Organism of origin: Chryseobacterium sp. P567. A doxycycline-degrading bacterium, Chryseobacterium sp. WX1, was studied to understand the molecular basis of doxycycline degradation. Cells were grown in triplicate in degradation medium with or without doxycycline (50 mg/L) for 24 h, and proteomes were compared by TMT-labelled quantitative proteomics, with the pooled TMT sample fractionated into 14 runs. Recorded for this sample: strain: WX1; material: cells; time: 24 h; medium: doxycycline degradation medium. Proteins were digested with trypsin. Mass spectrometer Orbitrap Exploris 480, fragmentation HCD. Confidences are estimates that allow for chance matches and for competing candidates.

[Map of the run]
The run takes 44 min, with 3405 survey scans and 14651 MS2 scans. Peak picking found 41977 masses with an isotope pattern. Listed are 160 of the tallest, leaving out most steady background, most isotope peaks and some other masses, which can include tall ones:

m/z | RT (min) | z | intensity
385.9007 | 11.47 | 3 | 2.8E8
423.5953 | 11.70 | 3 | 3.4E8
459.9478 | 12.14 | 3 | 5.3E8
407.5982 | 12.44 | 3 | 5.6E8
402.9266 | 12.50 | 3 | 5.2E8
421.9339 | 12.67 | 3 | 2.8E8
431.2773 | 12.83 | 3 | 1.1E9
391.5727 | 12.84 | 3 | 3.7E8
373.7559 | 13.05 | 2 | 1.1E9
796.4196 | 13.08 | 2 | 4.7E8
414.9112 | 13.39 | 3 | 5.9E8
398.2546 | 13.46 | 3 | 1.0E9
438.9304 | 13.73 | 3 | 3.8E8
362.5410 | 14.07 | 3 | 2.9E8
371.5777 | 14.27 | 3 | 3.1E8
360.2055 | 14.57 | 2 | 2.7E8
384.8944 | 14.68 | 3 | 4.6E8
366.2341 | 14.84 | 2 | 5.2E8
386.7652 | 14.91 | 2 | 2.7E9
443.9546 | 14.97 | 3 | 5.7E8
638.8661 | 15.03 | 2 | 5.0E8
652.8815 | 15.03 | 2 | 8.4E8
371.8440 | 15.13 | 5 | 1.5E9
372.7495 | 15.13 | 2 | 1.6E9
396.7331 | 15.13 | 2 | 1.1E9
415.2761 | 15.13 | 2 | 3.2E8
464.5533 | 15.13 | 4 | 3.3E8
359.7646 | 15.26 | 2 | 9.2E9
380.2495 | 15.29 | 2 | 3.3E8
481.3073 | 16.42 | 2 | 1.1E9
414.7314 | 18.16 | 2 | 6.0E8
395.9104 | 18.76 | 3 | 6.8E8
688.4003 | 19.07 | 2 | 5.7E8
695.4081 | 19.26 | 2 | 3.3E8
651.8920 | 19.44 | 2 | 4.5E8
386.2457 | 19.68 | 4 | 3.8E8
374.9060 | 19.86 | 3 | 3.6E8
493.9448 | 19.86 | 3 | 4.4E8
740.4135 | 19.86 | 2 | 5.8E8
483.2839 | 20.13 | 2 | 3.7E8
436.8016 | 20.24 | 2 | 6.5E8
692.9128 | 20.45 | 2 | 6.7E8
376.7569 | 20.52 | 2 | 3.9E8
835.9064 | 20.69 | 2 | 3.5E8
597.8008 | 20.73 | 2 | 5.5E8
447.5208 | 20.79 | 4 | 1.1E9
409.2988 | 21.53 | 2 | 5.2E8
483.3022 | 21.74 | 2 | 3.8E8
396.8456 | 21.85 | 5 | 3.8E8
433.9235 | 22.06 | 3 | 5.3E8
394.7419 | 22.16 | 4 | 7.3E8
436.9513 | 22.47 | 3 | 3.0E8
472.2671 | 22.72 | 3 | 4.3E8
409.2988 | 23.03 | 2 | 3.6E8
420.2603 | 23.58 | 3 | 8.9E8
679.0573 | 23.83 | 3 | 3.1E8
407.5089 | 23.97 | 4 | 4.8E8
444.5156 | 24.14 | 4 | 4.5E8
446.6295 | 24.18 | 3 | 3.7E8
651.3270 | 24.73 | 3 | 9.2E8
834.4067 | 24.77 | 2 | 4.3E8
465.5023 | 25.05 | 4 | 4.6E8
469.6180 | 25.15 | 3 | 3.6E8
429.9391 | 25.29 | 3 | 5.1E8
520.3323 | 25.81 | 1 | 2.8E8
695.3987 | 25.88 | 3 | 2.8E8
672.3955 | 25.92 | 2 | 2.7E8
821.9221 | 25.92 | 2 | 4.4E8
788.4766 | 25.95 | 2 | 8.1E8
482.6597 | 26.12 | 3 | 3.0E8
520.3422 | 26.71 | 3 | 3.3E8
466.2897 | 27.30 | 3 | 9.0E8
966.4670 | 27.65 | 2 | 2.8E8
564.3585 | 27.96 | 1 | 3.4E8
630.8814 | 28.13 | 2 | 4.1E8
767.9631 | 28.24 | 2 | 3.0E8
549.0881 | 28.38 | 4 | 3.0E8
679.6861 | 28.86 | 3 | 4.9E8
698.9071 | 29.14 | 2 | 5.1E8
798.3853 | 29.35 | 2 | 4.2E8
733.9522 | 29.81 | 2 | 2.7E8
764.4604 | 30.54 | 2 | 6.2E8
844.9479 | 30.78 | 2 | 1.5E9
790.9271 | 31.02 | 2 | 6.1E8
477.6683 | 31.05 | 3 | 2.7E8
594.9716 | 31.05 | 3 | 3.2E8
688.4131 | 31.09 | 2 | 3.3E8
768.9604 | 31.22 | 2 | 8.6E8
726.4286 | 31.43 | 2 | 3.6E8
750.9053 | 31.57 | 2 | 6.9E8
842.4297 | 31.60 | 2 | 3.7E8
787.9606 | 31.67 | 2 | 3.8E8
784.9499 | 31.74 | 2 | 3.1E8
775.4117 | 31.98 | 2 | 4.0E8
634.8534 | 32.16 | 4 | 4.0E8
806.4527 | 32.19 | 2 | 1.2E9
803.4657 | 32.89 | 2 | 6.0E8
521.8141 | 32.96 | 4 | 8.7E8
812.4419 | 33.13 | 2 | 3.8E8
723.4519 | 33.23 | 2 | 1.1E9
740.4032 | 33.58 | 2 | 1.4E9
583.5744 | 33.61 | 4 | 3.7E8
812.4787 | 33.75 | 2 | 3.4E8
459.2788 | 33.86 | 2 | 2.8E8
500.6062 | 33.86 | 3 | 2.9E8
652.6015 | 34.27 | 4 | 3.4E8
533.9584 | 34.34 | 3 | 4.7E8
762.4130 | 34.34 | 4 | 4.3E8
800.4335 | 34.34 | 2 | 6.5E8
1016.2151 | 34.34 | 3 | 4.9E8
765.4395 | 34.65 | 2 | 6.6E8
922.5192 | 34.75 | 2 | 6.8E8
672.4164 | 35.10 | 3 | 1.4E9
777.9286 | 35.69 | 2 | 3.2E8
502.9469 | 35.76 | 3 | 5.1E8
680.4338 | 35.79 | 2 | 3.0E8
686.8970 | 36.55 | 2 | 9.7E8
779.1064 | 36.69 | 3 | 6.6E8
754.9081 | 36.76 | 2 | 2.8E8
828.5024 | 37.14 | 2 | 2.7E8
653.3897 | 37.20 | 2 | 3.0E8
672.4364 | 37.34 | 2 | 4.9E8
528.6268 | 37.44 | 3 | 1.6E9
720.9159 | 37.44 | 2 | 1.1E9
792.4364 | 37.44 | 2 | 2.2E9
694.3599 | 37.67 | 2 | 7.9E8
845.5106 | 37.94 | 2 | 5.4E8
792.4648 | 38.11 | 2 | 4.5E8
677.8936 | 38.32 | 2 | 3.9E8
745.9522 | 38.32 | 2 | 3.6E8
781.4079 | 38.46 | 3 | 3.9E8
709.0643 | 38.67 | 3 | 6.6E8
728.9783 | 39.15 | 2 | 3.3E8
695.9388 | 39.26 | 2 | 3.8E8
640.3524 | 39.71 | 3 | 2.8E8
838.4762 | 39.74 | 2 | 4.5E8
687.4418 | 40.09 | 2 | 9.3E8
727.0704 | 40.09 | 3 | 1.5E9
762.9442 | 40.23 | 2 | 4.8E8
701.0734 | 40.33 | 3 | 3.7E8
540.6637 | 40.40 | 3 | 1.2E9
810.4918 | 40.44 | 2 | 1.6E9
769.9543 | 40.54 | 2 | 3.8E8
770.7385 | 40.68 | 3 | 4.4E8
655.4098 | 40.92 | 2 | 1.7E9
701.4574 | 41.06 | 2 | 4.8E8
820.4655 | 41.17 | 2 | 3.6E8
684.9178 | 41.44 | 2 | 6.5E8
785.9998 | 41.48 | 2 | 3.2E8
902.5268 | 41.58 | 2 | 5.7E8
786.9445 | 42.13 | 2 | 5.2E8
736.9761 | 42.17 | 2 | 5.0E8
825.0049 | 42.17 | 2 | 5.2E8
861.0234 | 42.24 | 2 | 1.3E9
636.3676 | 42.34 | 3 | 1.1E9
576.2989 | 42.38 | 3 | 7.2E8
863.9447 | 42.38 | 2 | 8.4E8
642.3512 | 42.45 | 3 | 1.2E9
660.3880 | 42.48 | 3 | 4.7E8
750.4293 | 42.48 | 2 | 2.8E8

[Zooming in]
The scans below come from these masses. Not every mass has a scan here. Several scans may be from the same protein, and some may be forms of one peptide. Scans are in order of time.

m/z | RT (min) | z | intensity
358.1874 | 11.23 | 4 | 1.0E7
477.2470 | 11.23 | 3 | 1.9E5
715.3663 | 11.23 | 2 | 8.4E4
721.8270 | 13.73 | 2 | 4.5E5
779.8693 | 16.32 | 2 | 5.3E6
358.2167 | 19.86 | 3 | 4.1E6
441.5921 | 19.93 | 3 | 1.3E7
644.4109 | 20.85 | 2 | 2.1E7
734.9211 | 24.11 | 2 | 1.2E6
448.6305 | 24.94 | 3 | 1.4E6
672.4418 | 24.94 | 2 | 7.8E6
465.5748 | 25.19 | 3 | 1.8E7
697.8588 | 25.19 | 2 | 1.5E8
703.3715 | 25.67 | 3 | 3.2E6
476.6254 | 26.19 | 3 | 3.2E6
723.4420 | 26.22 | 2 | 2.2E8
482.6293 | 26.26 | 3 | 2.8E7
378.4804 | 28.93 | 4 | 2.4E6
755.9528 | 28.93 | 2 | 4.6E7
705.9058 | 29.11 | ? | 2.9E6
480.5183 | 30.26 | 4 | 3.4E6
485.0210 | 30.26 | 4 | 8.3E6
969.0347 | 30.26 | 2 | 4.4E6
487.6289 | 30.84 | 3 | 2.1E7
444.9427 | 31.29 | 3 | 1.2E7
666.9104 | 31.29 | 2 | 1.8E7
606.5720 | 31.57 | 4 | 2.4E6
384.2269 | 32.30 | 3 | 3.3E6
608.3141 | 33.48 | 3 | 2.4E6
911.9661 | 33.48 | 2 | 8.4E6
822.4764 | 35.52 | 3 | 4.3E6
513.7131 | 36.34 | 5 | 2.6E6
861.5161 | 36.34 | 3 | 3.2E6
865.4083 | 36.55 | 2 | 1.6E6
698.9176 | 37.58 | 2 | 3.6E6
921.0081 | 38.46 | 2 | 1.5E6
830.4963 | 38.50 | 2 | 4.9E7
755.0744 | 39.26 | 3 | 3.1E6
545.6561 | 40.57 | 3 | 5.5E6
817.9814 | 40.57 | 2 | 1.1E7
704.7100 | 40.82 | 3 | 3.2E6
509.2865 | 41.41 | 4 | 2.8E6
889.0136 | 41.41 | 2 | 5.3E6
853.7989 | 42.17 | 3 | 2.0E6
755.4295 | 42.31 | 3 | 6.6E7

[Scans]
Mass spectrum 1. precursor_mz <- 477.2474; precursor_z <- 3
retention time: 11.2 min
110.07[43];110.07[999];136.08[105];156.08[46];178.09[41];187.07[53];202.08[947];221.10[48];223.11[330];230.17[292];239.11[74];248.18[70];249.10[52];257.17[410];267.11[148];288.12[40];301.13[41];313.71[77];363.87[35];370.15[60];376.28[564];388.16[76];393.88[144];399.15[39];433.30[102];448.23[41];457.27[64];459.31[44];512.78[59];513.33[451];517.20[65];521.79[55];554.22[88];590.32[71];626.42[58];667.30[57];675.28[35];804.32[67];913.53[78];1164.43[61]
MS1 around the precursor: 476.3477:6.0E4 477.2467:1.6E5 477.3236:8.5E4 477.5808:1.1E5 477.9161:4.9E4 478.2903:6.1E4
Candidate sequences:
1. SYHETGEIHK[TMT6plex], very strong
From: Cysteine synthase family protein (EG352_03955, A0A5R9PUW2, Chryseobacterium indologenes)
What each peak is: imm. H at 110.07, y1 at 376.28, y2 at 513.33, y2++ at 257.17, a2 at 223.11, cleaved tag at 230.17, internal-HE at 267.11, y8+++ at 393.88, imm. Y at 136.08, y6 at 913.53, y3++ at 313.71, b3 at 388.16, internal-HE-CO at 239.11, y8++ at 590.32, b7 at 804.32, b4 at 517.20, y6++ at 457.27, b3-H2O at 370.15, y7-H2O++ at 512.78, y3 at 626.42, y7++ at 521.79, internal-GE at 187.07, internal-HE-H2O at 249.10, internal-YH at 301.13, y9+++ at 448.23, internal-ETG at 288.12, b6 at 675.28

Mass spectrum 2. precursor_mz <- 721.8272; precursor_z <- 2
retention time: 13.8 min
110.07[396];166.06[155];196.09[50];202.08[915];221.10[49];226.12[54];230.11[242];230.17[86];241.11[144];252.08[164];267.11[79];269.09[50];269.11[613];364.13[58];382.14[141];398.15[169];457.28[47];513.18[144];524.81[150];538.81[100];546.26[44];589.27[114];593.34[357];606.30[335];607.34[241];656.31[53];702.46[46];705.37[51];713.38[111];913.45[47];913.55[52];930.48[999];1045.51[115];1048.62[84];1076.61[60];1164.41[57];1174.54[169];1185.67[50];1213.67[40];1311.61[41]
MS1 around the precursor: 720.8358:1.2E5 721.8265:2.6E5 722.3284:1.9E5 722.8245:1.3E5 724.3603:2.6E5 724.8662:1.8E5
Candidate sequences:
1. MHEDPQVPNYGR, very strong
From: Methionine aminopeptidase (map, A0A1Z3VZG4, Chryseobacterium indologenes)
What each peak is: y8 at 930.48, b2 at 269.11, imm. H at 110.07, y5 at 606.30, y10 at 1174.54, b3 at 398.15, b4 at 513.18, a2 at 241.11, internal-HED at 382.14, y9 at 1045.51, y5-NH3 at 589.27, internal-HE at 267.11, internal-HED-H2O at 364.13, internal-PQ at 226.12, y11++ at 656.31, y6 at 705.37, y8-NH3 at 913.45, y11 at 1311.61

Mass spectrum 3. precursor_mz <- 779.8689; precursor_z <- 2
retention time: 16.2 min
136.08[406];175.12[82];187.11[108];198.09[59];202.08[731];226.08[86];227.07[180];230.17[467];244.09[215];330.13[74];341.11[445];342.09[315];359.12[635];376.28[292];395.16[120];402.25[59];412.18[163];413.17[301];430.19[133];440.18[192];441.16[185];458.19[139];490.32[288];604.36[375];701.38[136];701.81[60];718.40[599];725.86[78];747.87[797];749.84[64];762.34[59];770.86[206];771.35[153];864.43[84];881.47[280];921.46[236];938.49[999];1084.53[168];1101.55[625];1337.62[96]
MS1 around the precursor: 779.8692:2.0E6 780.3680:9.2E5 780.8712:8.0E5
Candidate sequences:
1. QDDVYGYNNNK[TMT6plex], very strong
From: Uncharacterized protein (EU348_04485, A0A411DJB3, Chryseobacterium indologenes)
What each peak is: y6 at 938.49, b3 at 359.12, y7 at 1101.55, y4 at 718.40, cleaved tag at 230.17, b3-H2O at 341.11, imm. Y at 136.08, y3 at 604.36, b3-NH3 at 342.09, y1 at 376.28, y2 at 490.32, y5 at 881.47, y6-NH3 at 921.46, b2 at 244.09, p-H2O++ at 770.86, b4-H2O at 440.18, b4-NH3 at 441.16, b2-NH3 at 227.07, y7-NH3 at 1084.53, b4 at 458.19, y4-NH3 at 701.38, a4 at 430.19, b2-H2O at 226.08, y5-NH3 at 864.43, internal-DDV at 330.13

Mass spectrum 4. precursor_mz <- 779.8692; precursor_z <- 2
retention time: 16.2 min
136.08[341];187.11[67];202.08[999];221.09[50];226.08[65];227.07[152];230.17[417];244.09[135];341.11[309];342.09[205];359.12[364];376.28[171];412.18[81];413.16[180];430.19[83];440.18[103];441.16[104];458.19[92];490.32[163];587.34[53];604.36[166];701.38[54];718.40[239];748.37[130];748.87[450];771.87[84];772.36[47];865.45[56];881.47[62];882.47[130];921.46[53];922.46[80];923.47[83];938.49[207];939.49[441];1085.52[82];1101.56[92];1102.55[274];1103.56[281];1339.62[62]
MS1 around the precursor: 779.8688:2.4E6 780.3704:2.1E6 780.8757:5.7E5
Same precursor as scan 3 and at about the same time. The peaks in common include scan 3's b4, y1, y2, y3, y4, y5, y6 and y7.
Candidate sequences:
1. QDDVYGYNNNK[TMT6plex], very strong
From: Uncharacterized protein (EU348_04485, A0A411DJB3, Chryseobacterium indologenes)
What each peak is: cleaved tag at 230.17, b3 at 359.12, imm. Y at 136.08, b3-H2O at 341.11, y4 at 718.40, y6 at 938.49, b3-NH3 at 342.09, y1 at 376.28, y3 at 604.36, y2 at 490.32, b2-NH3 at 227.07, b2 at 244.09, b4-NH3 at 441.16, b4-H2O at 440.18, b4 at 458.19, y7 at 1101.56, a4 at 430.19, b2-H2O at 226.08, y5 at 881.47, y4-NH3 at 701.38, y3-NH3 at 587.34, y6-NH3 at 921.46, internal-YG at 221.09

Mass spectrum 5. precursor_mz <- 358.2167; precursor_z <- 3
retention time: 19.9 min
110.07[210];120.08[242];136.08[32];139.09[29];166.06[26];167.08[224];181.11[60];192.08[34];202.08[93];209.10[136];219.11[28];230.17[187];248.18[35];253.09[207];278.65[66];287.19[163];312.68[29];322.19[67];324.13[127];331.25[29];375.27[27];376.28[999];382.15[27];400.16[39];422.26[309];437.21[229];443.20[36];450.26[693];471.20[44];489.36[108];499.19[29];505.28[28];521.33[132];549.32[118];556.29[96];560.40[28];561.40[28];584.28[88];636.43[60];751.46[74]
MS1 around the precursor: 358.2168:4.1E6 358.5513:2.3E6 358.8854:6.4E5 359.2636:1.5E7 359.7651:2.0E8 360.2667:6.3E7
Candidate sequences:
1. LAHDFIK[TMT6plex], strong
From: Methionine aminopeptidase (map, A0A1Z3VZG4, Chryseobacterium indologenes)
What each peak is: y1 at 376.28, imm. F at 120.08, b4 at 437.21, imm. H at 110.07, internal-HD at 253.09, cleaved tag at 230.17, internal-AH at 209.10, internal-AHD at 324.13, y2 at 489.36, a5 at 556.29, b5 at 584.28, y4 at 751.46, b3 at 322.19, internal-AH-CO at 181.11, y3 at 636.43, internal-AHDF at 471.20, internal-HDF at 400.16, b4++ at 219.11

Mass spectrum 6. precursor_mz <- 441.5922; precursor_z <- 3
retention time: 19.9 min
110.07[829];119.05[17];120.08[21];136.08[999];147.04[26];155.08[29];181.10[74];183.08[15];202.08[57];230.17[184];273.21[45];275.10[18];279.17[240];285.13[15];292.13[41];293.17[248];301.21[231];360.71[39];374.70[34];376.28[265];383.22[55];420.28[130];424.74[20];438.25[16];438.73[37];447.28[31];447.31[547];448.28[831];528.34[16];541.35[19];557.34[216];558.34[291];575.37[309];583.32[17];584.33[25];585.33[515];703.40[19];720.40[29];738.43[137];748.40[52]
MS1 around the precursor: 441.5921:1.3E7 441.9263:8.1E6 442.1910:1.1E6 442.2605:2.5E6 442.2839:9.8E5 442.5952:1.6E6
Candidate sequences:
1. [TMT6plex]-AFHYQAK[TMT6plex], very strong
From: Beta-mannosidase B (EU348_08780, A0A411DLM6, Chryseobacterium indologenes)
What each peak is: imm. Y at 136.08, b2 at 448.28, imm. H at 110.07, y2 at 447.31, b3 at 585.33, y3 at 575.37, y3-NH3 at 558.34, y1 at 376.28, b3++ at 293.17, b1 at 301.21, a3 at 557.34, cleaved tag at 230.17, y4 at 738.43, a2 at 420.28, b4 at 748.40, a1 at 273.21, internal-YQ at 292.13, b5++ at 438.73, b4++ at 374.70, a4 at 720.40, imm. F at 120.08, y5++ at 438.25, internal-FH at 285.13

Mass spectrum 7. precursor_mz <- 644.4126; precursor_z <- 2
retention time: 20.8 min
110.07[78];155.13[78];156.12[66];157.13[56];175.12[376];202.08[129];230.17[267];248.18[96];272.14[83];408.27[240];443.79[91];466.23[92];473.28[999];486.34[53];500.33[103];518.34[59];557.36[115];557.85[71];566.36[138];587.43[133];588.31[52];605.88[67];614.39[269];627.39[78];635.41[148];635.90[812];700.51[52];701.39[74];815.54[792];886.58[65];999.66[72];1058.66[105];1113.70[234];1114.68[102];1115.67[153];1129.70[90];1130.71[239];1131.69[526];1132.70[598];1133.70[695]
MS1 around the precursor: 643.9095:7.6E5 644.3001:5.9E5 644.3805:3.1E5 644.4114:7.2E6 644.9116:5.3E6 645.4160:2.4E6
Candidate sequences:
1. [TMT6plex]-K[TMT6plex]LDALNR, very strong
From: MerR family transcriptional regulator (EU348_04160, A0A411DJ39, Chryseobacterium indologenes)
What each peak is: y4 at 473.28, p-NH3++ at 635.90, b3 at 815.54, y1 at 175.12, cleaved tag at 230.17, b6 at 1113.70, p-H2O++ at 635.41, b1 at 587.43, b6++ at 557.36, b5++ at 500.33, b4++ at 443.79, y2-NH3 at 272.14, y6 at 701.39, b5 at 999.66, b4 at 886.58, b2 at 700.51, y5 at 588.31

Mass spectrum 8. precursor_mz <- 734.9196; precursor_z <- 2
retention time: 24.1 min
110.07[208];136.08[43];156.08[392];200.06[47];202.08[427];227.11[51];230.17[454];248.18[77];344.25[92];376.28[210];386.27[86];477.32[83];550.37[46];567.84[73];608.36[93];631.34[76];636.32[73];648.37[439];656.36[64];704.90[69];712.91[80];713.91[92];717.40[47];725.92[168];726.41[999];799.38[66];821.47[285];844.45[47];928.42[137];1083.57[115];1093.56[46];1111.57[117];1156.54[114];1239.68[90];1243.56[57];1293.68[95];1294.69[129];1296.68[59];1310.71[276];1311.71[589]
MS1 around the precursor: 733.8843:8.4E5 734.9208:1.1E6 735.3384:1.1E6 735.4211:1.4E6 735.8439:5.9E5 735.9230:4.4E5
Candidate sequences:
1. [TMT6plex]-RFDNVMTK[TMT6plex], very strong
From: Glycosyl transferase family 2 (AOB46_12805, A0A0N1KSG3, Chryseobacterium indologenes)
What each peak is: p-NH3++ at 726.41, cleaved tag at 230.17, b3 at 648.37, y5 at 821.47, y1 at 376.28, p-H2O++ at 725.92, y7 at 1083.57, y3 at 608.36, b1 at 386.27, y2 at 477.32, b3-NH3 at 631.34, b5-NH3 at 844.45, b7 at 1093.56

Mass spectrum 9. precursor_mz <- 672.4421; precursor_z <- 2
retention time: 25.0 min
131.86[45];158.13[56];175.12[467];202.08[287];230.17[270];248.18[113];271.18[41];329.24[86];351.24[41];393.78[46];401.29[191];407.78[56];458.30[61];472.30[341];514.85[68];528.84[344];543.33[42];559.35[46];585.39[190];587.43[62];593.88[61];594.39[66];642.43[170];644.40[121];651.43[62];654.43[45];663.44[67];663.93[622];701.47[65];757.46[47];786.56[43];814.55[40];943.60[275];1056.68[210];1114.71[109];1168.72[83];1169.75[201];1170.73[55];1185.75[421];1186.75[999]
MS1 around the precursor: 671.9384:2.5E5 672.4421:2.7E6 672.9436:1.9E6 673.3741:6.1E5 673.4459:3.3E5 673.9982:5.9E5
Candidate sequences:
1. [TMT6plex]-K[TMT6plex]NIEIIR, strong
From: Pyruvate kinase (pyk, A0A411DI40, Chryseobacterium indologenes)
What each peak is: p-NH3++ at 663.93, y1 at 175.12, b5++ at 528.84, b4++ at 472.30, b4 at 943.60, cleaved tag at 230.17, b5 at 1056.68, y3 at 401.29, b6++ at 585.39, p-H2O++ at 663.44, b2 at 701.47, b1 at 587.43, y6 at 757.46, a3 at 786.56, y2-NH3 at 271.18, b3 at 814.55

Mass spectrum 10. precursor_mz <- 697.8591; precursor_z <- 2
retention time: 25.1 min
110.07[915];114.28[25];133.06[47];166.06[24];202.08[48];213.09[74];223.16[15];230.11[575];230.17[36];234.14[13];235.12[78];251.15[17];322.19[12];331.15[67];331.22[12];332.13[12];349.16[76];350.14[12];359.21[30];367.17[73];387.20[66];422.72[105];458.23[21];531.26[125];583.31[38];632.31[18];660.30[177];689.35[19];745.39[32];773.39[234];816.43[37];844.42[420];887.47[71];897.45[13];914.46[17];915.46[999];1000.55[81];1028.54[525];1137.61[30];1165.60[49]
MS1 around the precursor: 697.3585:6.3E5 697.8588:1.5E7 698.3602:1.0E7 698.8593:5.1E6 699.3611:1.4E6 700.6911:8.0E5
Candidate sequences:
1. [TMT6plex]-EGDELAAIHPN, very strong
From: Probable transaldolase (fsa, A0A1N7JRQ8, Chryseobacterium gambrini)
What each peak is: b7 at 915.46, imm. H at 110.07, y2 at 230.11, b8 at 1028.54, b6 at 844.42, b5 at 773.39, b4 at 660.30, b3 at 531.26, a8 at 1000.55, internal-HP at 235.12, y3-H2O at 349.16, y2-NH3 at 213.09, y3 at 367.17, a7 at 887.47, b9 at 1165.60, y1 at 133.06, b9++ at 583.31, a6 at 816.43, cleaved tag at 230.17, a5 at 745.39, a9 at 1137.61, b1 at 359.21, p-NH3++ at 689.35, a4 at 632.31, internal-IH at 251.15, internal-IH-CO at 223.16, b7-H2O at 897.45, a1 at 331.22, internal-AIH at 322.19, y3-NH3 at 350.14

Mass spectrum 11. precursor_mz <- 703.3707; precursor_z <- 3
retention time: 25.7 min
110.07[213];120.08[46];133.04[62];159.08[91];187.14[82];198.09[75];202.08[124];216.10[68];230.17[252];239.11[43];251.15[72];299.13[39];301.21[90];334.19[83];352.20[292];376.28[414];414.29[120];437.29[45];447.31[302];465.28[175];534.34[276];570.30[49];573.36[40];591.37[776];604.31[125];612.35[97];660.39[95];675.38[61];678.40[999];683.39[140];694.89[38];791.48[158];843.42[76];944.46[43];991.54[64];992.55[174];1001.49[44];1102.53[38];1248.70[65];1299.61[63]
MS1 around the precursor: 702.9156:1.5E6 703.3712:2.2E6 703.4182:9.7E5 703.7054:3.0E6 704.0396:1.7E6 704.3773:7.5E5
Candidate sequences:
1. ITHLFAC[Carbamidomethyl]TGTGGTLSGSAK[TMT6plex], very strong
From: Cysteine synthase family protein (EG352_03955, A0A5R9PUW2, Chryseobacterium indologenes)
What each peak is: y5 at 678.40, y4 at 591.37, y1 at 376.28, y2 at 447.31, b3 at 352.20, y3 at 534.34, cleaved tag at 230.17, imm. H at 110.07, b4 at 465.28, y6 at 791.48, b6 at 683.39, b5 at 612.35, y5-H2O at 660.39, internal-TG at 159.08, b3-H2O at 334.19, a2 at 187.14, b7 at 843.42, internal-GTG-H2O at 198.09, internal-HL at 251.15, internal-GTG at 216.10, b13-H2O at 1299.61, imm. C(cam) at 133.04, imm. F at 120.08, a4 at 437.29, b9 at 1001.49, b8 at 944.46, internal-TH at 239.11, y4-H2O at 573.36, b10 at 1102.53

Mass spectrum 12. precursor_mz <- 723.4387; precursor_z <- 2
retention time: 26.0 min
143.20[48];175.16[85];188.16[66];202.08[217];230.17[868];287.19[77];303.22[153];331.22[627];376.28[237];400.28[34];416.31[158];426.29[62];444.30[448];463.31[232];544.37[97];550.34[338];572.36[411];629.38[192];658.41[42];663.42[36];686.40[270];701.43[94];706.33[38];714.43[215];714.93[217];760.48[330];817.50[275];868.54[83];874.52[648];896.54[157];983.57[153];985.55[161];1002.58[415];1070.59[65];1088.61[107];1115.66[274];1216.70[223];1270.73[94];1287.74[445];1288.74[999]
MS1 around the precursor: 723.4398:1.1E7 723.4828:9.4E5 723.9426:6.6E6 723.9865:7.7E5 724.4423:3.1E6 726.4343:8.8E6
Candidate sequences:
1. [TMT6plex]-TIQGGPLSSK[TMT6plex], very strong
From: Pyruvate kinase (pyk, A0A411DI40, Chryseobacterium indologenes)
What each peak is: cleaved tag at 230.17, y7 at 874.52, b1 at 331.22, b2 at 444.30, y8 at 1002.58, b3 at 572.36, y3 at 550.34, y5 at 760.48, y6 at 817.50, y9 at 1115.66, b5 at 686.40, y1 at 376.28, y2 at 463.31, p-NH3++ at 714.93, p-H2O++ at 714.43, b4 at 629.38, y8-NH3 at 985.55, a2 at 416.31, b7 at 896.54, a1 at 303.22, b8 at 983.57, a3 at 544.37, a7 at 868.54, b9 at 1070.59, b2-H2O at 426.29, a5 at 658.41, y4 at 663.42

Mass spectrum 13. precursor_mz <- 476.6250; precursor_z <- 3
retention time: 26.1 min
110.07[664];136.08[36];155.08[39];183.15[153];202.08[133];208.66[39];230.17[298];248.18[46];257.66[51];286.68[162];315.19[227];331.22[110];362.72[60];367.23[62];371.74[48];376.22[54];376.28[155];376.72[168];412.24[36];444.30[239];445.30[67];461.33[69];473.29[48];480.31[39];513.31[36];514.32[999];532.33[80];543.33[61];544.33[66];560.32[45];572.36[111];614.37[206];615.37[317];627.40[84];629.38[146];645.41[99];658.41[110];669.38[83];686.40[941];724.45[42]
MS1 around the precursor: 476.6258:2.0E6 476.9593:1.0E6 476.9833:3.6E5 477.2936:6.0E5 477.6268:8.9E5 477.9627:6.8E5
Compared with scan 12, this peptide measures about 18.01 Da lighter. The peaks in common include that scan's b1, b2, b3, b4, b5 and y1. Shifted by that mass: that scan's y2 to 445.30, y3 to 532.33, y4 to 645.41.
Candidate sequences:
1. [TMT6plex]-TIQGGPLSS[Dehydrated]K[TMT6plex], moderate
2. [TMT6plex]-TIQGGPLS[Dehydrated]SK[TMT6plex], very weak
The doubt is over which residue is modified.
From: Pyruvate kinase (pyk, A0A411DI40, Chryseobacterium indologenes)
What each peak is under the best match: y3-H2O at 514.32, b5 at 686.40, cleaved tag at 230.17, b2 at 444.30, y1 at 376.28, b4 at 629.38, b3 at 572.36, a5 at 658.41, b1 at 331.22, y4 at 645.41, y4-H2O at 627.40, b5-NH3 at 669.38, y3 at 532.33, y2 at 445.30, y3-H2O++ at 257.66, y5++ at 371.74, y5-H2O at 724.45, internal-GP at 155.08

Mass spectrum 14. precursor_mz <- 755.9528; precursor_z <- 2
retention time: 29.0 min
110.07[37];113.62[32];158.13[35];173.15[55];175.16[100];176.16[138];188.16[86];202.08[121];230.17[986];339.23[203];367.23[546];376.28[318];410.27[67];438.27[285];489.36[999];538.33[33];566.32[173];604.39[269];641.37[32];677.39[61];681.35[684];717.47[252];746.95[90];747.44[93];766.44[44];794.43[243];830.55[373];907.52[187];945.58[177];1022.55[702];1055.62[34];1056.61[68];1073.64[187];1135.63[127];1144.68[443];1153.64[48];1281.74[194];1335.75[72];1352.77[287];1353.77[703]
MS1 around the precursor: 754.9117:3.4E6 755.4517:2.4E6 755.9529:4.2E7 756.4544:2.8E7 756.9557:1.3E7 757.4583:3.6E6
Candidate sequences:
1. [TMT6plex]-HAQDIIDLK[TMT6plex], very strong
From: Pyruvate kinase (pyk, A0A411DI40, Chryseobacterium indologenes)
What each peak is: y2 at 489.36, cleaved tag at 230.17, b7 at 1022.55, b4 at 681.35, b1 at 367.23, y8 at 1144.68, y5 at 830.55, y1 at 376.28, b2 at 438.27, y3 at 604.39, y4 at 717.47, b5 at 794.43, a1 at 339.23, b6 at 907.52, y7 at 1073.64, y6 at 945.58, b3 at 566.32, b8 at 1135.63, p-NH3++ at 747.44, p-H2O++ at 746.95, y7-NH3 at 1056.61, a2 at 410.27, a5 at 766.44, imm. H at 110.07, y7-H2O at 1055.62, a3 at 538.33

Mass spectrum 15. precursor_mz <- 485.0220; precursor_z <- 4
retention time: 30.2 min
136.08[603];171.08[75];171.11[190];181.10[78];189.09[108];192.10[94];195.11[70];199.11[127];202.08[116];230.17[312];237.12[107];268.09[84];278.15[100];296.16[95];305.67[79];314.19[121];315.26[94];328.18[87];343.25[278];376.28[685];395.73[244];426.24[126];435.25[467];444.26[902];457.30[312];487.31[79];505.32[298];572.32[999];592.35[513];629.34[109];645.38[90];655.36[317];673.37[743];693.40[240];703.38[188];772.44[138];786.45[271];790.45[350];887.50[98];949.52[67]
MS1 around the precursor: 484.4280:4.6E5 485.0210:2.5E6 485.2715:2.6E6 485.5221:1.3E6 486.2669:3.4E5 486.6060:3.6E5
Candidate sequences:
1. [TMT6plex]-INDTIYTPPTSEK[TMT6plex], very strong
From: Branched-chain-amino-acid aminotransferase (EU348_21215, A0A411DT64, Chryseobacterium indologenes)
What each peak is: b3 at 572.32, y6++ at 444.26, b4 at 673.37, y1 at 376.28, imm. Y at 136.08, y3 at 592.35, y6-H2O++ at 435.25, y5 at 790.45, b4-H2O at 655.36, cleaved tag at 230.17, b2 at 457.30, y2 at 505.32, b1 at 343.25, b5 at 786.45, y5++ at 395.73, y4 at 693.40, internal-TP-CO at 171.11, y5-H2O at 772.44, internal-TP at 199.11, internal-TS at 189.09, internal-TPP-H2O at 278.15, y6 at 887.50, internal-TPP at 296.16, a1 at 315.26, a4 at 645.38, y2-H2O at 487.31, internal-TP-H2O at 181.10, internal-TS-H2O at 171.08, internal-PP at 195.11, b6 at 949.52

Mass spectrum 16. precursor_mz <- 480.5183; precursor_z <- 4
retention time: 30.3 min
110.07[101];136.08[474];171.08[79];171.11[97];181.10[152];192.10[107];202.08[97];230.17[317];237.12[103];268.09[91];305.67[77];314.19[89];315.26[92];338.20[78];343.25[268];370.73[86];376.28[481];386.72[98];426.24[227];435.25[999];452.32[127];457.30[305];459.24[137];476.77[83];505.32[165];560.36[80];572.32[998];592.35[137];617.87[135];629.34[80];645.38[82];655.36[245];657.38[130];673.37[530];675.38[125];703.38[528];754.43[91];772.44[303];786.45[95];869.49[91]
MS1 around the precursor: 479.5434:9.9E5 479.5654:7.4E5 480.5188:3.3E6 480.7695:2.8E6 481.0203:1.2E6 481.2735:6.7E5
Candidate sequences: unidentified

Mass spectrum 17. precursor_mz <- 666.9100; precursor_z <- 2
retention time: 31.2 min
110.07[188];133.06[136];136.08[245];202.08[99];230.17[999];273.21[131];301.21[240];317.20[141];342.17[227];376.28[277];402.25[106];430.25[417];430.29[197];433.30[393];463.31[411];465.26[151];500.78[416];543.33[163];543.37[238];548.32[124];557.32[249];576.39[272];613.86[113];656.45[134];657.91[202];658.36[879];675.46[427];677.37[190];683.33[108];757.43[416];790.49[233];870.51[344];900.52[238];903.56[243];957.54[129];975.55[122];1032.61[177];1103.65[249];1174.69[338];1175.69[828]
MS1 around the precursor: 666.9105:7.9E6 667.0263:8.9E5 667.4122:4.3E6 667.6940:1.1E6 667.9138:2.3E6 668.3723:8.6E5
Candidate sequences:
1. [TMT6plex]-SLLIEDGK[TMT6plex], very strong
From: MBL fold metallo-hydrolase (EU348_02130, A0A411DI21, Chryseobacterium indologenes)
What each peak is: cleaved tag at 230.17, y2 at 433.30, y1 at 376.28, b6 at 900.52, b3 at 543.37, p-H2O++ at 657.91, b2 at 430.29, y4 at 677.37, b1 at 317.20, b4 at 656.45, b7 at 957.54, y3 at 548.32

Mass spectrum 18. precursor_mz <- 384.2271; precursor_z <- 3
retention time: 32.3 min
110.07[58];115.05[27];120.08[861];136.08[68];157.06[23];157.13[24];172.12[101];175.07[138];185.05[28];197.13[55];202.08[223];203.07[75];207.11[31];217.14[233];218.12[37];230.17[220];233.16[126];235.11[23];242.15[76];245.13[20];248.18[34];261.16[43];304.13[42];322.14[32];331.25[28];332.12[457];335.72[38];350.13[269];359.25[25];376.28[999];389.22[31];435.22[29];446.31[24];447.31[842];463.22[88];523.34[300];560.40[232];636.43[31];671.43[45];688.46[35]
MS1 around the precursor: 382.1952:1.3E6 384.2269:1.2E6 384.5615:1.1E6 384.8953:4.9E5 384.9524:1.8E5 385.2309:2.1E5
Candidate sequences:
1. DSFIQLAK[TMT6plex], very strong
From: Branched-chain-amino-acid aminotransferase (EU348_21215, A0A411DT64, Chryseobacterium indologenes)
What each peak is: y1 at 376.28, imm. F at 120.08, y2 at 447.31, b3-H2O at 332.12, b3 at 350.13, y3 at 560.40, cleaved tag at 230.17, a2 at 175.07, internal-FI-CO at 233.16, b4 at 463.22, internal-IQ at 242.15, b2 at 203.07, y4-NH3 at 671.43, internal-FI at 261.16, y4 at 688.46, a3 at 322.14, internal-SF-CO at 207.11, internal-FIQ at 389.22, a4 at 435.22, b2-H2O at 185.05, y1-NH3 at 359.25, internal-SF at 235.11

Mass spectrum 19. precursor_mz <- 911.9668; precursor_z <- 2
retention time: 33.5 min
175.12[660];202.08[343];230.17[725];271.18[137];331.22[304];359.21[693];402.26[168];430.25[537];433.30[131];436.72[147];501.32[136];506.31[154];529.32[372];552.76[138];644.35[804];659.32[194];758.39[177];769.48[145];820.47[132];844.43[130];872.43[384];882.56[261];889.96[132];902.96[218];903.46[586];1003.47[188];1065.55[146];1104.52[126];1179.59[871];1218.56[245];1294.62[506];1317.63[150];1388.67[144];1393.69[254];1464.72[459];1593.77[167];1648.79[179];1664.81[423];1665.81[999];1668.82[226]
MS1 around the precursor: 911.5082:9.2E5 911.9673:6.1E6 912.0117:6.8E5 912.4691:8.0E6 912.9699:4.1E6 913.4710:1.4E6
Candidate sequences:
1. [TMT6plex]-EAVDNNMTNVAFLR, very strong
From: tRNA (guanine-N(7)-)-methyltransferase (trmB, A0AAD0YX79, Chryseobacterium indologenes)
What each peak is: y10 at 1179.59, b4 at 644.35, cleaved tag at 230.17, b1 at 359.21, y1 at 175.12, p-NH3++ at 903.46, b2 at 430.25, y11 at 1294.62, y13 at 1464.72, b6 at 872.43, b3 at 529.32, a1 at 331.22, y12 at 1393.69, b9 at 1218.56, p-H2O++ at 902.96, b7 at 1003.47, b5 at 758.39, a2 at 402.26, y4 at 506.31, b10 at 1317.63, y9 at 1065.55, b11 at 1388.67, y2-NH3 at 271.18, a3 at 501.32, y7 at 820.47, a6 at 844.43, b8 at 1104.52

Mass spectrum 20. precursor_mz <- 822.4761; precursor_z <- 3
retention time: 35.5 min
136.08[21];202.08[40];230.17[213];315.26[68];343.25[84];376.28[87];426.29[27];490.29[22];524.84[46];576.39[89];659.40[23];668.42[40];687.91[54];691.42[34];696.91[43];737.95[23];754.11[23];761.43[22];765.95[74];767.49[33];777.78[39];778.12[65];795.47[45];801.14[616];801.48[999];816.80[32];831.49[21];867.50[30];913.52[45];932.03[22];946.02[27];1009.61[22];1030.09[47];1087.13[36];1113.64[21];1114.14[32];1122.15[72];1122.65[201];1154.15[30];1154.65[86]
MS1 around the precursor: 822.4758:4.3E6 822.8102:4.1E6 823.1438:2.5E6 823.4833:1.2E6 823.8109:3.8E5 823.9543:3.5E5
Candidate sequences:
1. [TMT6plex]-LM[Oxidation]LEVIETNEK[TMT6plex]DTVK[TMT6plex], very strong
From: Pyruvate kinase (pyk, A0A411DI40, Chryseobacterium indologenes)
What each peak is: p-CH4SO+++ isotope at 801.48, p-CH4SO+++ at 801.14, cleaved tag at 230.17, y3 at 576.39, y1 at 376.28, b1 at 343.25, a1 at 315.26, y5++ at 524.84, y8++ at 696.91, b4-CH4SO at 668.42, y4 at 691.42, b5-CH4SO at 767.49, p-NH3+++ at 816.80, y11++ at 867.50, b2-CH4SO at 426.29, b7-CH4SO at 1009.61, y9++ at 761.43, b2 at 490.29, y12++ at 932.03, b5 at 831.49

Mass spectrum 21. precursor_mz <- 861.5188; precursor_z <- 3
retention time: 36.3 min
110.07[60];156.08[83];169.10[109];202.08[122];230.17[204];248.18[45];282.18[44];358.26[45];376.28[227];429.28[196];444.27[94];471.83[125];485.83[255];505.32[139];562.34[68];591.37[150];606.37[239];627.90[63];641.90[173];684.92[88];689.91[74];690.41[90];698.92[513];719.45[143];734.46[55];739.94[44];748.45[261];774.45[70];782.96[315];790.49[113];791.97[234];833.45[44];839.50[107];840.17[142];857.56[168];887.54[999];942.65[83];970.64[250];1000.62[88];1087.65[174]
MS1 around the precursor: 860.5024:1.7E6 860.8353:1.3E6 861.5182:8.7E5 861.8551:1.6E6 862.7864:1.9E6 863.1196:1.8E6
Candidate sequences:
1. [TMT6plex]-K[TMT6plex]GVNLPNTNVSLPALTEK[TMT6plex], very strong
From: Pyruvate kinase (pyk, A0A411DI40, Chryseobacterium indologenes)
What each peak is: y6 at 887.54, b9++ at 698.92, b11-H2O++ at 782.96, b10++ at 748.45, b5++ at 485.83, b5 at 970.64, y3 at 606.37, b11++ at 791.97, y1 at 376.28, cleaved tag at 230.17, b4++ at 429.28, y8 at 1087.65, b8++ at 641.90, b4 at 857.56, b7++ at 591.37, y4 at 719.45, y2 at 505.32, y5 at 790.49, internal-PA at 169.10, b12-H2O++ at 839.50, y6++ at 444.27, b9-NH3++ at 690.41, y7 at 1000.62, a5 at 942.65, b9-H2O++ at 689.91, y1-H2O at 358.26, b10-NH3++ at 739.94, internal-LPA at 282.18

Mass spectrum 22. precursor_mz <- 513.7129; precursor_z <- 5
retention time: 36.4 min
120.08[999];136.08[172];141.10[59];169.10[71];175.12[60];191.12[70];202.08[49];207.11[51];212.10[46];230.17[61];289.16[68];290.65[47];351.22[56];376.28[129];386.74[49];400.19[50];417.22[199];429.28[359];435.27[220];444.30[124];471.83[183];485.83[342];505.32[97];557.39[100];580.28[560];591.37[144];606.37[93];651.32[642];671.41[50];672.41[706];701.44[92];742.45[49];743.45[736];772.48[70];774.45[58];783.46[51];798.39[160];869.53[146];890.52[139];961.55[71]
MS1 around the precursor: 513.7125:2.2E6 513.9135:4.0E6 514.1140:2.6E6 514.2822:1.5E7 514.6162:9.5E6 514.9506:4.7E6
Candidate sequences: not identified

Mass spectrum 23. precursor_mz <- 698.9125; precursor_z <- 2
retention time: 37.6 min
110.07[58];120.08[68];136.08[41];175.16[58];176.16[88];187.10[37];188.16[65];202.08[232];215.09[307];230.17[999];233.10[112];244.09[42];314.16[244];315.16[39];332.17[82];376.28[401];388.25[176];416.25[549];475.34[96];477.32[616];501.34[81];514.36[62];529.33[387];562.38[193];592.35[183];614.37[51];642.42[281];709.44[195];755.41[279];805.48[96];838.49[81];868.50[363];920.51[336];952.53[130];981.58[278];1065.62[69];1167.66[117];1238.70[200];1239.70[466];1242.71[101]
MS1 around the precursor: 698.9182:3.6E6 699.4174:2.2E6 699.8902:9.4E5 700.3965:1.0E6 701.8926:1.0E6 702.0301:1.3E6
Candidate sequences:
1. [TMT6plex]-WILYDTK[TMT6plex], very strong
From: DUF4268 domain-containing protein (EG352_22295, A0AAD0YZM4, Chryseobacterium indologenes)
What each peak is: cleaved tag at 230.17, y2 at 477.32, b1 at 416.25, y1 at 376.28, b2 at 529.33, y5 at 868.50, b5 at 920.51, b3 at 642.42, y4 at 755.41, y6 at 981.58, y3 at 592.35, a1 at 388.25, b4 at 805.48, a2 at 501.34, imm. Y at 136.08

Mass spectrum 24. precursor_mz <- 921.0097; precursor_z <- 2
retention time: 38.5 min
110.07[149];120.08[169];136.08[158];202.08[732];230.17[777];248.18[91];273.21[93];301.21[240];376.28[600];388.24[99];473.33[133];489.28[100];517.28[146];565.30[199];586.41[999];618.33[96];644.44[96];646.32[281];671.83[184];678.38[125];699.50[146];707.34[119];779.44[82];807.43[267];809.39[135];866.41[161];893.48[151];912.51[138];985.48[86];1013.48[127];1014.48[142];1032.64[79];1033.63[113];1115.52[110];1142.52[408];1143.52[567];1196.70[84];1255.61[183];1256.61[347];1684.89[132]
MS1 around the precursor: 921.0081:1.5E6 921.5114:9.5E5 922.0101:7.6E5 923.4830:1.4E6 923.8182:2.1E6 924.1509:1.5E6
Candidate sequences:
1. [TMT6plex]-ASEEYGFEIPLK[TMT6plex], very strong
From: 6-phosphogluconate dehydrogenase, decarboxylating (gndA, A0A411DHH8, Chryseobacterium indologenes)
What each peak is: y3 at 586.41, cleaved tag at 230.17, y1 at 376.28, b8 isotope at 1143.52, b8 at 1142.52, b4 at 646.32, b1 at 301.21, b9 at 1255.61, imm. F at 120.08, b6 at 866.41, imm. Y at 136.08, b3 at 517.28, y4 at 699.50, b7 isotope at 1014.48, b5 at 809.39, b7 at 1013.48, a3 at 489.28, b2 at 388.24, a4 at 618.33, a1 at 273.21, a7 at 985.48, y7 at 1032.64

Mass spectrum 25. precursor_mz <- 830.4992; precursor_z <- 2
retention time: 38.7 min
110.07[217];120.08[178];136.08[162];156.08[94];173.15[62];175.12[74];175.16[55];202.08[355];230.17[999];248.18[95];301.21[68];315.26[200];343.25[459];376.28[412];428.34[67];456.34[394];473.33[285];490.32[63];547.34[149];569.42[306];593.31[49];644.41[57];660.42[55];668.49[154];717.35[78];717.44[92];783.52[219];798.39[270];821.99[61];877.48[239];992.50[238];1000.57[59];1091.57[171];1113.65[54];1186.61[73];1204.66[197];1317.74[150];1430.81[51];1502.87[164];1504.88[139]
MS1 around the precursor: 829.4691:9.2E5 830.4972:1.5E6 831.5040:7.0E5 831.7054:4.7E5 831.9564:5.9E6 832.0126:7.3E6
Candidate sequences:
1. [TMT6plex]-LILVDC[Carbamidomethyl]GLGNK[TMT6plex], very strong
From: MBL fold metallo-hydrolase (EU348_02130, A0A411DI21, Chryseobacterium indologenes)
What each peak is: cleaved tag at 230.17, b1 at 343.25, y1 at 376.28, b2 at 456.34, b3 at 569.42, y6 at 877.48, y7 at 992.50, b5 at 783.52, a1 at 315.26, y9 at 1204.66, y8 at 1091.57, b4 at 668.49, y10 at 1317.74, y3 at 547.34, y5 at 717.44, a2 at 428.34, y2 at 490.32, p-NH3++ at 821.99, b7 at 1000.57, y4 at 660.42, b8 at 1113.65

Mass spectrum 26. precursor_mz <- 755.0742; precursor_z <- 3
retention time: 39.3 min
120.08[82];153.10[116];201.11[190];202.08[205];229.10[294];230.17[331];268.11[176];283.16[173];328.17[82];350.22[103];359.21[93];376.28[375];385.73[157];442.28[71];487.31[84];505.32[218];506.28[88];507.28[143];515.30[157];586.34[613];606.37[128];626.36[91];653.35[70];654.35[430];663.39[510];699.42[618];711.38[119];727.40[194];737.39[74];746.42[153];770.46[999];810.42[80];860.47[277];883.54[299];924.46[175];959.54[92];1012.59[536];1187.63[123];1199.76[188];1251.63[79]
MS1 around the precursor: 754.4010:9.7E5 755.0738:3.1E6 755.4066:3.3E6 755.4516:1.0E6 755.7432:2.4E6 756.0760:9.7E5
Candidate sequences:
1. [TMT6plex]-DGLAIAIEPMVNM[Oxidation]GTEK[TMT6plex], very strong
From: a variant or close relative of Methionine aminopeptidase (map, A0A1Z3VZG4, Chryseobacterium indologenes)
What each peak is: b6 at 770.46, b5 at 699.42, b4 at 586.34, b8 at 1012.59, y4 at 663.39, y1 at 376.28, cleaved tag at 230.17, b7 at 883.54, internal-PM at 229.10, y6-CH4SO at 860.47, y2 at 505.32, internal-PM-CO at 201.11, y6 at 924.46, b3 at 515.30, y5-CH4SO at 746.42, y3 at 606.37, y9-CH4SO at 1187.63, y7-CH4SO at 959.54, a3 at 487.31, internal-PMV at 328.17, y5 at 810.42, y9 at 1251.63

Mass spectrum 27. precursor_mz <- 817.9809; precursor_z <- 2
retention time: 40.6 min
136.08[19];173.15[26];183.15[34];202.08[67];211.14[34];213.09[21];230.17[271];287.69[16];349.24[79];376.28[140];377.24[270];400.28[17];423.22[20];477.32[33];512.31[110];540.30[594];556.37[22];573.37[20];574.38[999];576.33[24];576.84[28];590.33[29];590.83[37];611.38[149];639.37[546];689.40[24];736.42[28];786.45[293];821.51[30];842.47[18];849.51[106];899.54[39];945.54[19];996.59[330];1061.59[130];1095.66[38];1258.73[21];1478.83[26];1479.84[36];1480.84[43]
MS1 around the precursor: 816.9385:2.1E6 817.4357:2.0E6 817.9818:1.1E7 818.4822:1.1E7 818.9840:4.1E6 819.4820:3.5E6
Candidate sequences:
1. [TMT6plex]-FYVPLPDPTK[TMT6plex], very strong
From: DUF885 domain-containing protein (EU348_18890, A0A411DRY4, Chryseobacterium indologenes)
What each peak is: y3 at 574.38, b2 at 540.30, b3 at 639.37, y7 at 996.59, y5 at 786.45, cleaved tag at 230.17, b1 at 377.24, a3 at 611.38, y1 at 376.28, b7 at 1061.59, a2 at 512.31, b5 at 849.51, a1 at 349.24, y6 at 899.54, y8 at 1095.66, internal-PL-CO at 183.15, internal-PL at 211.14, y2 at 477.32, a5 at 821.51, b4 at 736.42, y4 at 689.40, y3-H2O at 556.37, y9 at 1258.73, internal-PD at 213.09, internal-PLPD at 423.22, imm. Y at 136.08

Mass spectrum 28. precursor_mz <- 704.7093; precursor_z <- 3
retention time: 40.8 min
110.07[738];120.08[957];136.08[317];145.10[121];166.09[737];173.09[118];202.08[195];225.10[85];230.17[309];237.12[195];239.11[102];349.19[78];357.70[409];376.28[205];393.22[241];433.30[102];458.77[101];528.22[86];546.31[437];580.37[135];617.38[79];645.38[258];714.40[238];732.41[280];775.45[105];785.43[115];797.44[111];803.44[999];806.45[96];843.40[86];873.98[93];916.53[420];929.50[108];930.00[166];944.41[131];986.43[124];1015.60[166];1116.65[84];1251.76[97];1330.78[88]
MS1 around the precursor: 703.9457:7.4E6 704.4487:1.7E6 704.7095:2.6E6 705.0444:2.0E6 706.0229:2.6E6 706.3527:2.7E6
Candidate sequences:
1. [TMT6plex]-TTNVSAIVTLTHSGYTAF, very strong
From: Pyruvate kinase (pyk, A0A411DI40, Chryseobacterium indologenes)
What each peak is: b6 at 803.44, imm. F at 120.08, imm. H at 110.07, y1 at 166.09, b3 at 546.31, b7 at 916.53, imm. Y at 136.08, cleaved tag at 230.17, b5 at 732.41, b4 at 645.38, b5-H2O at 714.40, y2 at 237.12, b8 at 1015.60, b16-H2O++ isotope at 930.00, internal-TA-CO at 145.10, internal-TA at 173.09, b6-H2O at 785.43, b14-H2O++ at 797.44, b16-H2O++ at 929.50, a6 at 775.45, internal-TH at 239.11, b14++ at 806.45, b11 at 1330.78, internal-HS at 225.10, b9 at 1116.65, a4 at 617.38

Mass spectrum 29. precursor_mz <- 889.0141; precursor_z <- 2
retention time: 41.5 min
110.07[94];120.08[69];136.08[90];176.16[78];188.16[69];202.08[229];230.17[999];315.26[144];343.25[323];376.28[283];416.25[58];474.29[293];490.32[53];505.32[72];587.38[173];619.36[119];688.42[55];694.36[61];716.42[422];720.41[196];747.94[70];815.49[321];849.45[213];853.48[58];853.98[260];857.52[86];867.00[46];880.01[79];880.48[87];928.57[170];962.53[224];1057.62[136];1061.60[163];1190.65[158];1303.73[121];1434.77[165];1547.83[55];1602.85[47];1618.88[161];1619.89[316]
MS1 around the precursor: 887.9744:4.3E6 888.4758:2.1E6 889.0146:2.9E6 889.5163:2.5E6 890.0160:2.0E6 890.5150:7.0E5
Candidate sequences:
1. [TMT6plex]-LMLEVIETNEK[TMT6plex], very strong
From: Pyruvate kinase (pyk, A0A411DI40, Chryseobacterium indologenes)
What each peak is: cleaved tag at 230.17, b4 at 716.42, b1 at 343.25, b5 at 815.49, b2 at 474.29, y1 at 376.28, y6 at 962.53, y5 at 849.45, y4 at 720.41, b3 at 587.38, b6 at 928.57, y10 at 1434.77, y7 at 1061.60, y8 at 1190.65, a1 at 315.26, b7 at 1057.62, y9 at 1303.73, y3 at 619.36, p-H2O++ at 880.01, y2 at 505.32, a4 at 688.42

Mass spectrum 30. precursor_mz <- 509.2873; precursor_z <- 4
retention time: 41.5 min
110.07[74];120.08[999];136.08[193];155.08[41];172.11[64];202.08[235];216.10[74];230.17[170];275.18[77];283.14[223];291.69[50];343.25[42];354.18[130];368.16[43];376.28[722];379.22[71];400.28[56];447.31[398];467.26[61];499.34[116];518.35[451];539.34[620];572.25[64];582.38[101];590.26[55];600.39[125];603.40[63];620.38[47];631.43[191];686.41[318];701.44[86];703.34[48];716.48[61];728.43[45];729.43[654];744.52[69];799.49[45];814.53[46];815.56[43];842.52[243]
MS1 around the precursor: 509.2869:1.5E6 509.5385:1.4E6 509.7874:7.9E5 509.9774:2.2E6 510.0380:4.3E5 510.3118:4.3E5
Candidate sequences:
1. TNC[Carbamidomethyl]TLIFSPGQALLAAK[TMT6plex], very strong
From: Probable transaldolase (fsa, A0A1N7JRQ8, Chryseobacterium gambrini)
What each peak is: imm. F at 120.08, y1 at 376.28, y3 at 518.35, y2 at 447.31, internal-PGQ at 283.14, y4 at 631.43, cleaved tag at 230.17, internal-PGQA at 354.18, b2 at 216.10, y5 at 744.52, b5-H2O at 572.25, internal-PGQAL at 467.26, b5 at 590.26, b6 at 703.34, y6 at 815.56, internal-PG at 155.08

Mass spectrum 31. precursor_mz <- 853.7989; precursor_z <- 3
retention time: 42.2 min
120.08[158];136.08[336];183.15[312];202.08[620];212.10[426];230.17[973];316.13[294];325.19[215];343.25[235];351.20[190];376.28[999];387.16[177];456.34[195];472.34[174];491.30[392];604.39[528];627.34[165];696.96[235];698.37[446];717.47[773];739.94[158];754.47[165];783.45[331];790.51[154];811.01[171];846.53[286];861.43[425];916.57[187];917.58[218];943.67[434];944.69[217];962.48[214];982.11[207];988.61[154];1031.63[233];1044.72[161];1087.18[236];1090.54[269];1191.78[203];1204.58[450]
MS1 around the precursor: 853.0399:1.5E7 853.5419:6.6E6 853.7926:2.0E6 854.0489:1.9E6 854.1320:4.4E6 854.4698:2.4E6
Candidate sequences:
1. [TMT6plex]-FYSAYTQNPNLSNILLDK[TMT6plex], very strong
From: 6-phosphogluconate dehydrogenase, decarboxylating (gndA, A0A411DHH8, Chryseobacterium indologenes)
What each peak is: y1 at 376.28, cleaved tag at 230.17, y4 at 717.47, internal-SN at 202.08, y3 at 604.39, b8 at 1204.58, b4 at 698.37, internal-NP at 212.10, b5 at 861.43, y2 at 491.30, imm. Y at 136.08, b7 at 1090.54, y7 at 1031.63, internal-PNL at 325.19, b6 at 962.48, b3 at 627.34, imm. F at 120.08

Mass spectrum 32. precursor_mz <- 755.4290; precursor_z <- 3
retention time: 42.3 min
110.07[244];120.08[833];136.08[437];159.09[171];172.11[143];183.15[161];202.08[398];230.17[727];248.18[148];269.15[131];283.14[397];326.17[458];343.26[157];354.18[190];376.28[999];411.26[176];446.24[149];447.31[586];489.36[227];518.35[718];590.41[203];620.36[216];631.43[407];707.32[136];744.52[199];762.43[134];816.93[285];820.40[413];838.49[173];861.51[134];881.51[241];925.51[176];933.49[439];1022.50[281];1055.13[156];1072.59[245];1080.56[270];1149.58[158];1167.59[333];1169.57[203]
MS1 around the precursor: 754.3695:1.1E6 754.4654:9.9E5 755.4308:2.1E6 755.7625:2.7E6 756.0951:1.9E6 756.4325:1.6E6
Against scan 30, this peptide measures about 230.15 Da heavier. The peaks in common include scan 30's y1, y2, y3, y4 and y5. Moved by the same mass: that scan's b2 to 446.24, b5 to 820.40, b6 to 933.49.
Candidate sequences:
1. [TMT6plex]-TN[Deamidated]C[Carbamidomethyl]TLIFSPGQALLAAK[TMT6plex], very strong
From: Probable transaldolase (fsa, A0A1N7JRQ8, Chryseobacterium gambrini)
What each peak is: y1 at 376.28, imm. F at 120.08, cleaved tag at 230.17, y3 at 518.35, y2 at 447.31, b6 at 933.49, b5 at 820.40, y4 at 631.43, internal-PGQ at 283.14, b8 at 1167.59, b7 at 1080.56, y5 at 744.52, internal-PGQA at 354.18, b8-H2O at 1149.58, b2 at 446.24, b4 at 707.32

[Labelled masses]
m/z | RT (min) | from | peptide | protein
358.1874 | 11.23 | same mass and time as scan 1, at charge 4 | SYHETGEIHK[TMT6plex] | Cysteine synthase family protein (A0A5R9PUW2)
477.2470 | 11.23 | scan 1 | SYHETGEIHK[TMT6plex] | Cysteine synthase family protein (A0A5R9PUW2)
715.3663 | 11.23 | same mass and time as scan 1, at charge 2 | SYHETGEIHK[TMT6plex] | Cysteine synthase family protein (A0A5R9PUW2)
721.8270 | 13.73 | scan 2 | MHEDPQVPNYGR | map
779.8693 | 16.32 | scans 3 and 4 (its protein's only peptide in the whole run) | QDDVYGYNNNK[TMT6plex] | Uncharacterized protein (A0A411DJB3) (rests on one peptide)
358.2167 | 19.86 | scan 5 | LAHDFIK[TMT6plex] | map
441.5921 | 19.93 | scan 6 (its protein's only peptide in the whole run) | [TMT6plex]-AFHYQAK[TMT6plex] | Beta-mannosidase B (A0A411DLM6) (rests on one peptide)
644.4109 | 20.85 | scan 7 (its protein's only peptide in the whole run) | [TMT6plex]-K[TMT6plex]LDALNR | MerR family transcriptional regulator (A0A411DJ39) (rests on one peptide)
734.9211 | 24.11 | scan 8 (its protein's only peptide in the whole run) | [TMT6plex]-RFDNVMTK[TMT6plex] | Glycosyl transferase family 2 (A0A0N1KSG3) (rests on one peptide)
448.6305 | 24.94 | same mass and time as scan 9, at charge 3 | [TMT6plex]-K[TMT6plex]NIEIIR | pyk
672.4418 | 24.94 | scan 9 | [TMT6plex]-K[TMT6plex]NIEIIR | pyk
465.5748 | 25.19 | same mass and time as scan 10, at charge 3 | [TMT6plex]-EGDELAAIHPN | fsa
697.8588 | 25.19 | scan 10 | [TMT6plex]-EGDELAAIHPN | fsa
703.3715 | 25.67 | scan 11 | ITHLFAC[Carbamidomethyl]TGTGGTLSGSAK[TMT6plex] | Cysteine synthase family protein (A0A5R9PUW2)
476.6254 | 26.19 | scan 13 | [TMT6plex]-TIQGGPLSS[Dehydrated]K[TMT6plex] (site uncertain) | pyk
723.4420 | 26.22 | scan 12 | [TMT6plex]-TIQGGPLSSK[TMT6plex] | pyk
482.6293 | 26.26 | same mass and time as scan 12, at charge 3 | [TMT6plex]-TIQGGPLSSK[TMT6plex] | pyk
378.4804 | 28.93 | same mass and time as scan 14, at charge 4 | [TMT6plex]-HAQDIIDLK[TMT6plex] | pyk
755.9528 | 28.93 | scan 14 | [TMT6plex]-HAQDIIDLK[TMT6plex] | pyk
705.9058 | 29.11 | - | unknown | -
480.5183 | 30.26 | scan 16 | unknown | -
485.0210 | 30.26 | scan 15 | [TMT6plex]-INDTIYTPPTSEK[TMT6plex] | Branched-chain-amino-acid aminotransferase (A0A411DT64)
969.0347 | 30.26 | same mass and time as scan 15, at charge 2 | [TMT6plex]-INDTIYTPPTSEK[TMT6plex] | Branched-chain-amino-acid aminotransferase (A0A411DT64)
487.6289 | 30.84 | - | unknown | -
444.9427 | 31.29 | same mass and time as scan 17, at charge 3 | [TMT6plex]-SLLIEDGK[TMT6plex] | MBL fold metallo-hydrolase (A0A411DI21)
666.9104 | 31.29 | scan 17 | [TMT6plex]-SLLIEDGK[TMT6plex] | MBL fold metallo-hydrolase (A0A411DI21)
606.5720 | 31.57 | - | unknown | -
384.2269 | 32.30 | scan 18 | DSFIQLAK[TMT6plex] | Branched-chain-amino-acid aminotransferase (A0A411DT64)
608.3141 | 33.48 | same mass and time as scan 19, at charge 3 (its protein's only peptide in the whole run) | [TMT6plex]-EAVDNNMTNVAFLR | trmB (rests on one peptide)
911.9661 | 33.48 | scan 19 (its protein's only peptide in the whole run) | [TMT6plex]-EAVDNNMTNVAFLR | trmB (rests on one peptide)
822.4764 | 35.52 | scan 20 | [TMT6plex]-LM[Oxidation]LEVIETNEK[TMT6plex]DTVK[TMT6plex] | pyk
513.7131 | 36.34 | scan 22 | unknown | -
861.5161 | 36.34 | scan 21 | [TMT6plex]-K[TMT6plex]GVNLPNTNVSLPALTEK[TMT6plex] | pyk
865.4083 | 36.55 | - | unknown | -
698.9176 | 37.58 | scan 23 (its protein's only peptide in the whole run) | [TMT6plex]-WILYDTK[TMT6plex] | DUF4268 domain-containing protein (A0AAD0YZM4) (rests on one peptide)
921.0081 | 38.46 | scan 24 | [TMT6plex]-ASEEYGFEIPLK[TMT6plex] | gndA
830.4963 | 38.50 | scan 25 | [TMT6plex]-LILVDC[Carbamidomethyl]GLGNK[TMT6plex] | MBL fold metallo-hydrolase (A0A411DI21)
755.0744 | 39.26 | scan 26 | [TMT6plex]-DGLAIAIEPMVNM[Oxidation]GTEK[TMT6plex] | a variant or close relative of map
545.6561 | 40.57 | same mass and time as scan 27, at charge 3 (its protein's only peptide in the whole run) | [TMT6plex]-FYVPLPDPTK[TMT6plex] | DUF885 domain-containing protein (A0A411DRY4) (rests on one peptide)
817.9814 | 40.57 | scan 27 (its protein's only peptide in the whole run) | [TMT6plex]-FYVPLPDPTK[TMT6plex] | DUF885 domain-containing protein (A0A411DRY4) (rests on one peptide)
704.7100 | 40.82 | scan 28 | [TMT6plex]-TTNVSAIVTLTHSGYTAF | pyk
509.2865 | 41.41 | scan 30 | TNC[Carbamidomethyl]TLIFSPGQALLAAK[TMT6plex] | fsa
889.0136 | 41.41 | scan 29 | [TMT6plex]-LMLEVIETNEK[TMT6plex] | pyk
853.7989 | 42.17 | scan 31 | [TMT6plex]-FYSAYTQNPNLSNILLDK[TMT6plex] | gndA
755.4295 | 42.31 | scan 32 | [TMT6plex]-TN[Deamidated]C[Carbamidomethyl]TLIFSPGQALLAAK[TMT6plex] | fsa

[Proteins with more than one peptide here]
- Scans 1 and 11: 2 peptides of Cysteine synthase family protein (EG352_03955, A0A5R9PUW2, Chryseobacterium indologenes). These scans cover residues 174-192 and 215-224 of its 345 residues.
- Scans 2, 5 and 26: 3 peptides of Methionine aminopeptidase (map, A0A1Z3VZG4, Chryseobacterium indologenes) or of its close relatives.
- Scans 9, 12, 13, 14, 20, 21, 28 and 29: 7 peptides of Pyruvate kinase (pyk, A0A411DI40, Chryseobacterium indologenes). These scans cover residues 49-55, 131-145, 148-175, 198-206 and 378-395 of its 481 residues.
- Scans 10, 30 and 32: 2 peptides of Probable transaldolase (fsa, A0A1N7JRQ8, Chryseobacterium gambrini). These scans cover residues 73-83 and 108-124 of its 217 residues.
- Scans 15 and 18: 2 peptides of Branched-chain-amino-acid aminotransferase (EU348_21215, A0A411DT64, Chryseobacterium indologenes). These scans cover residues 235-247 and 255-262 of its 356 residues.
- Scans 17 and 25: 2 peptides of MBL fold metallo-hydrolase (EU348_02130, A0A411DI21, Chryseobacterium indologenes). These scans cover residues 45-52 and 54-64 of its 288 residues.
- Scans 24 and 31: 2 peptides of 6-phosphogluconate dehydrogenase, decarboxylating (gndA, A0A411DHH8, Chryseobacterium indologenes). These scans cover residues 344-355 and 375-392 of its 472 residues.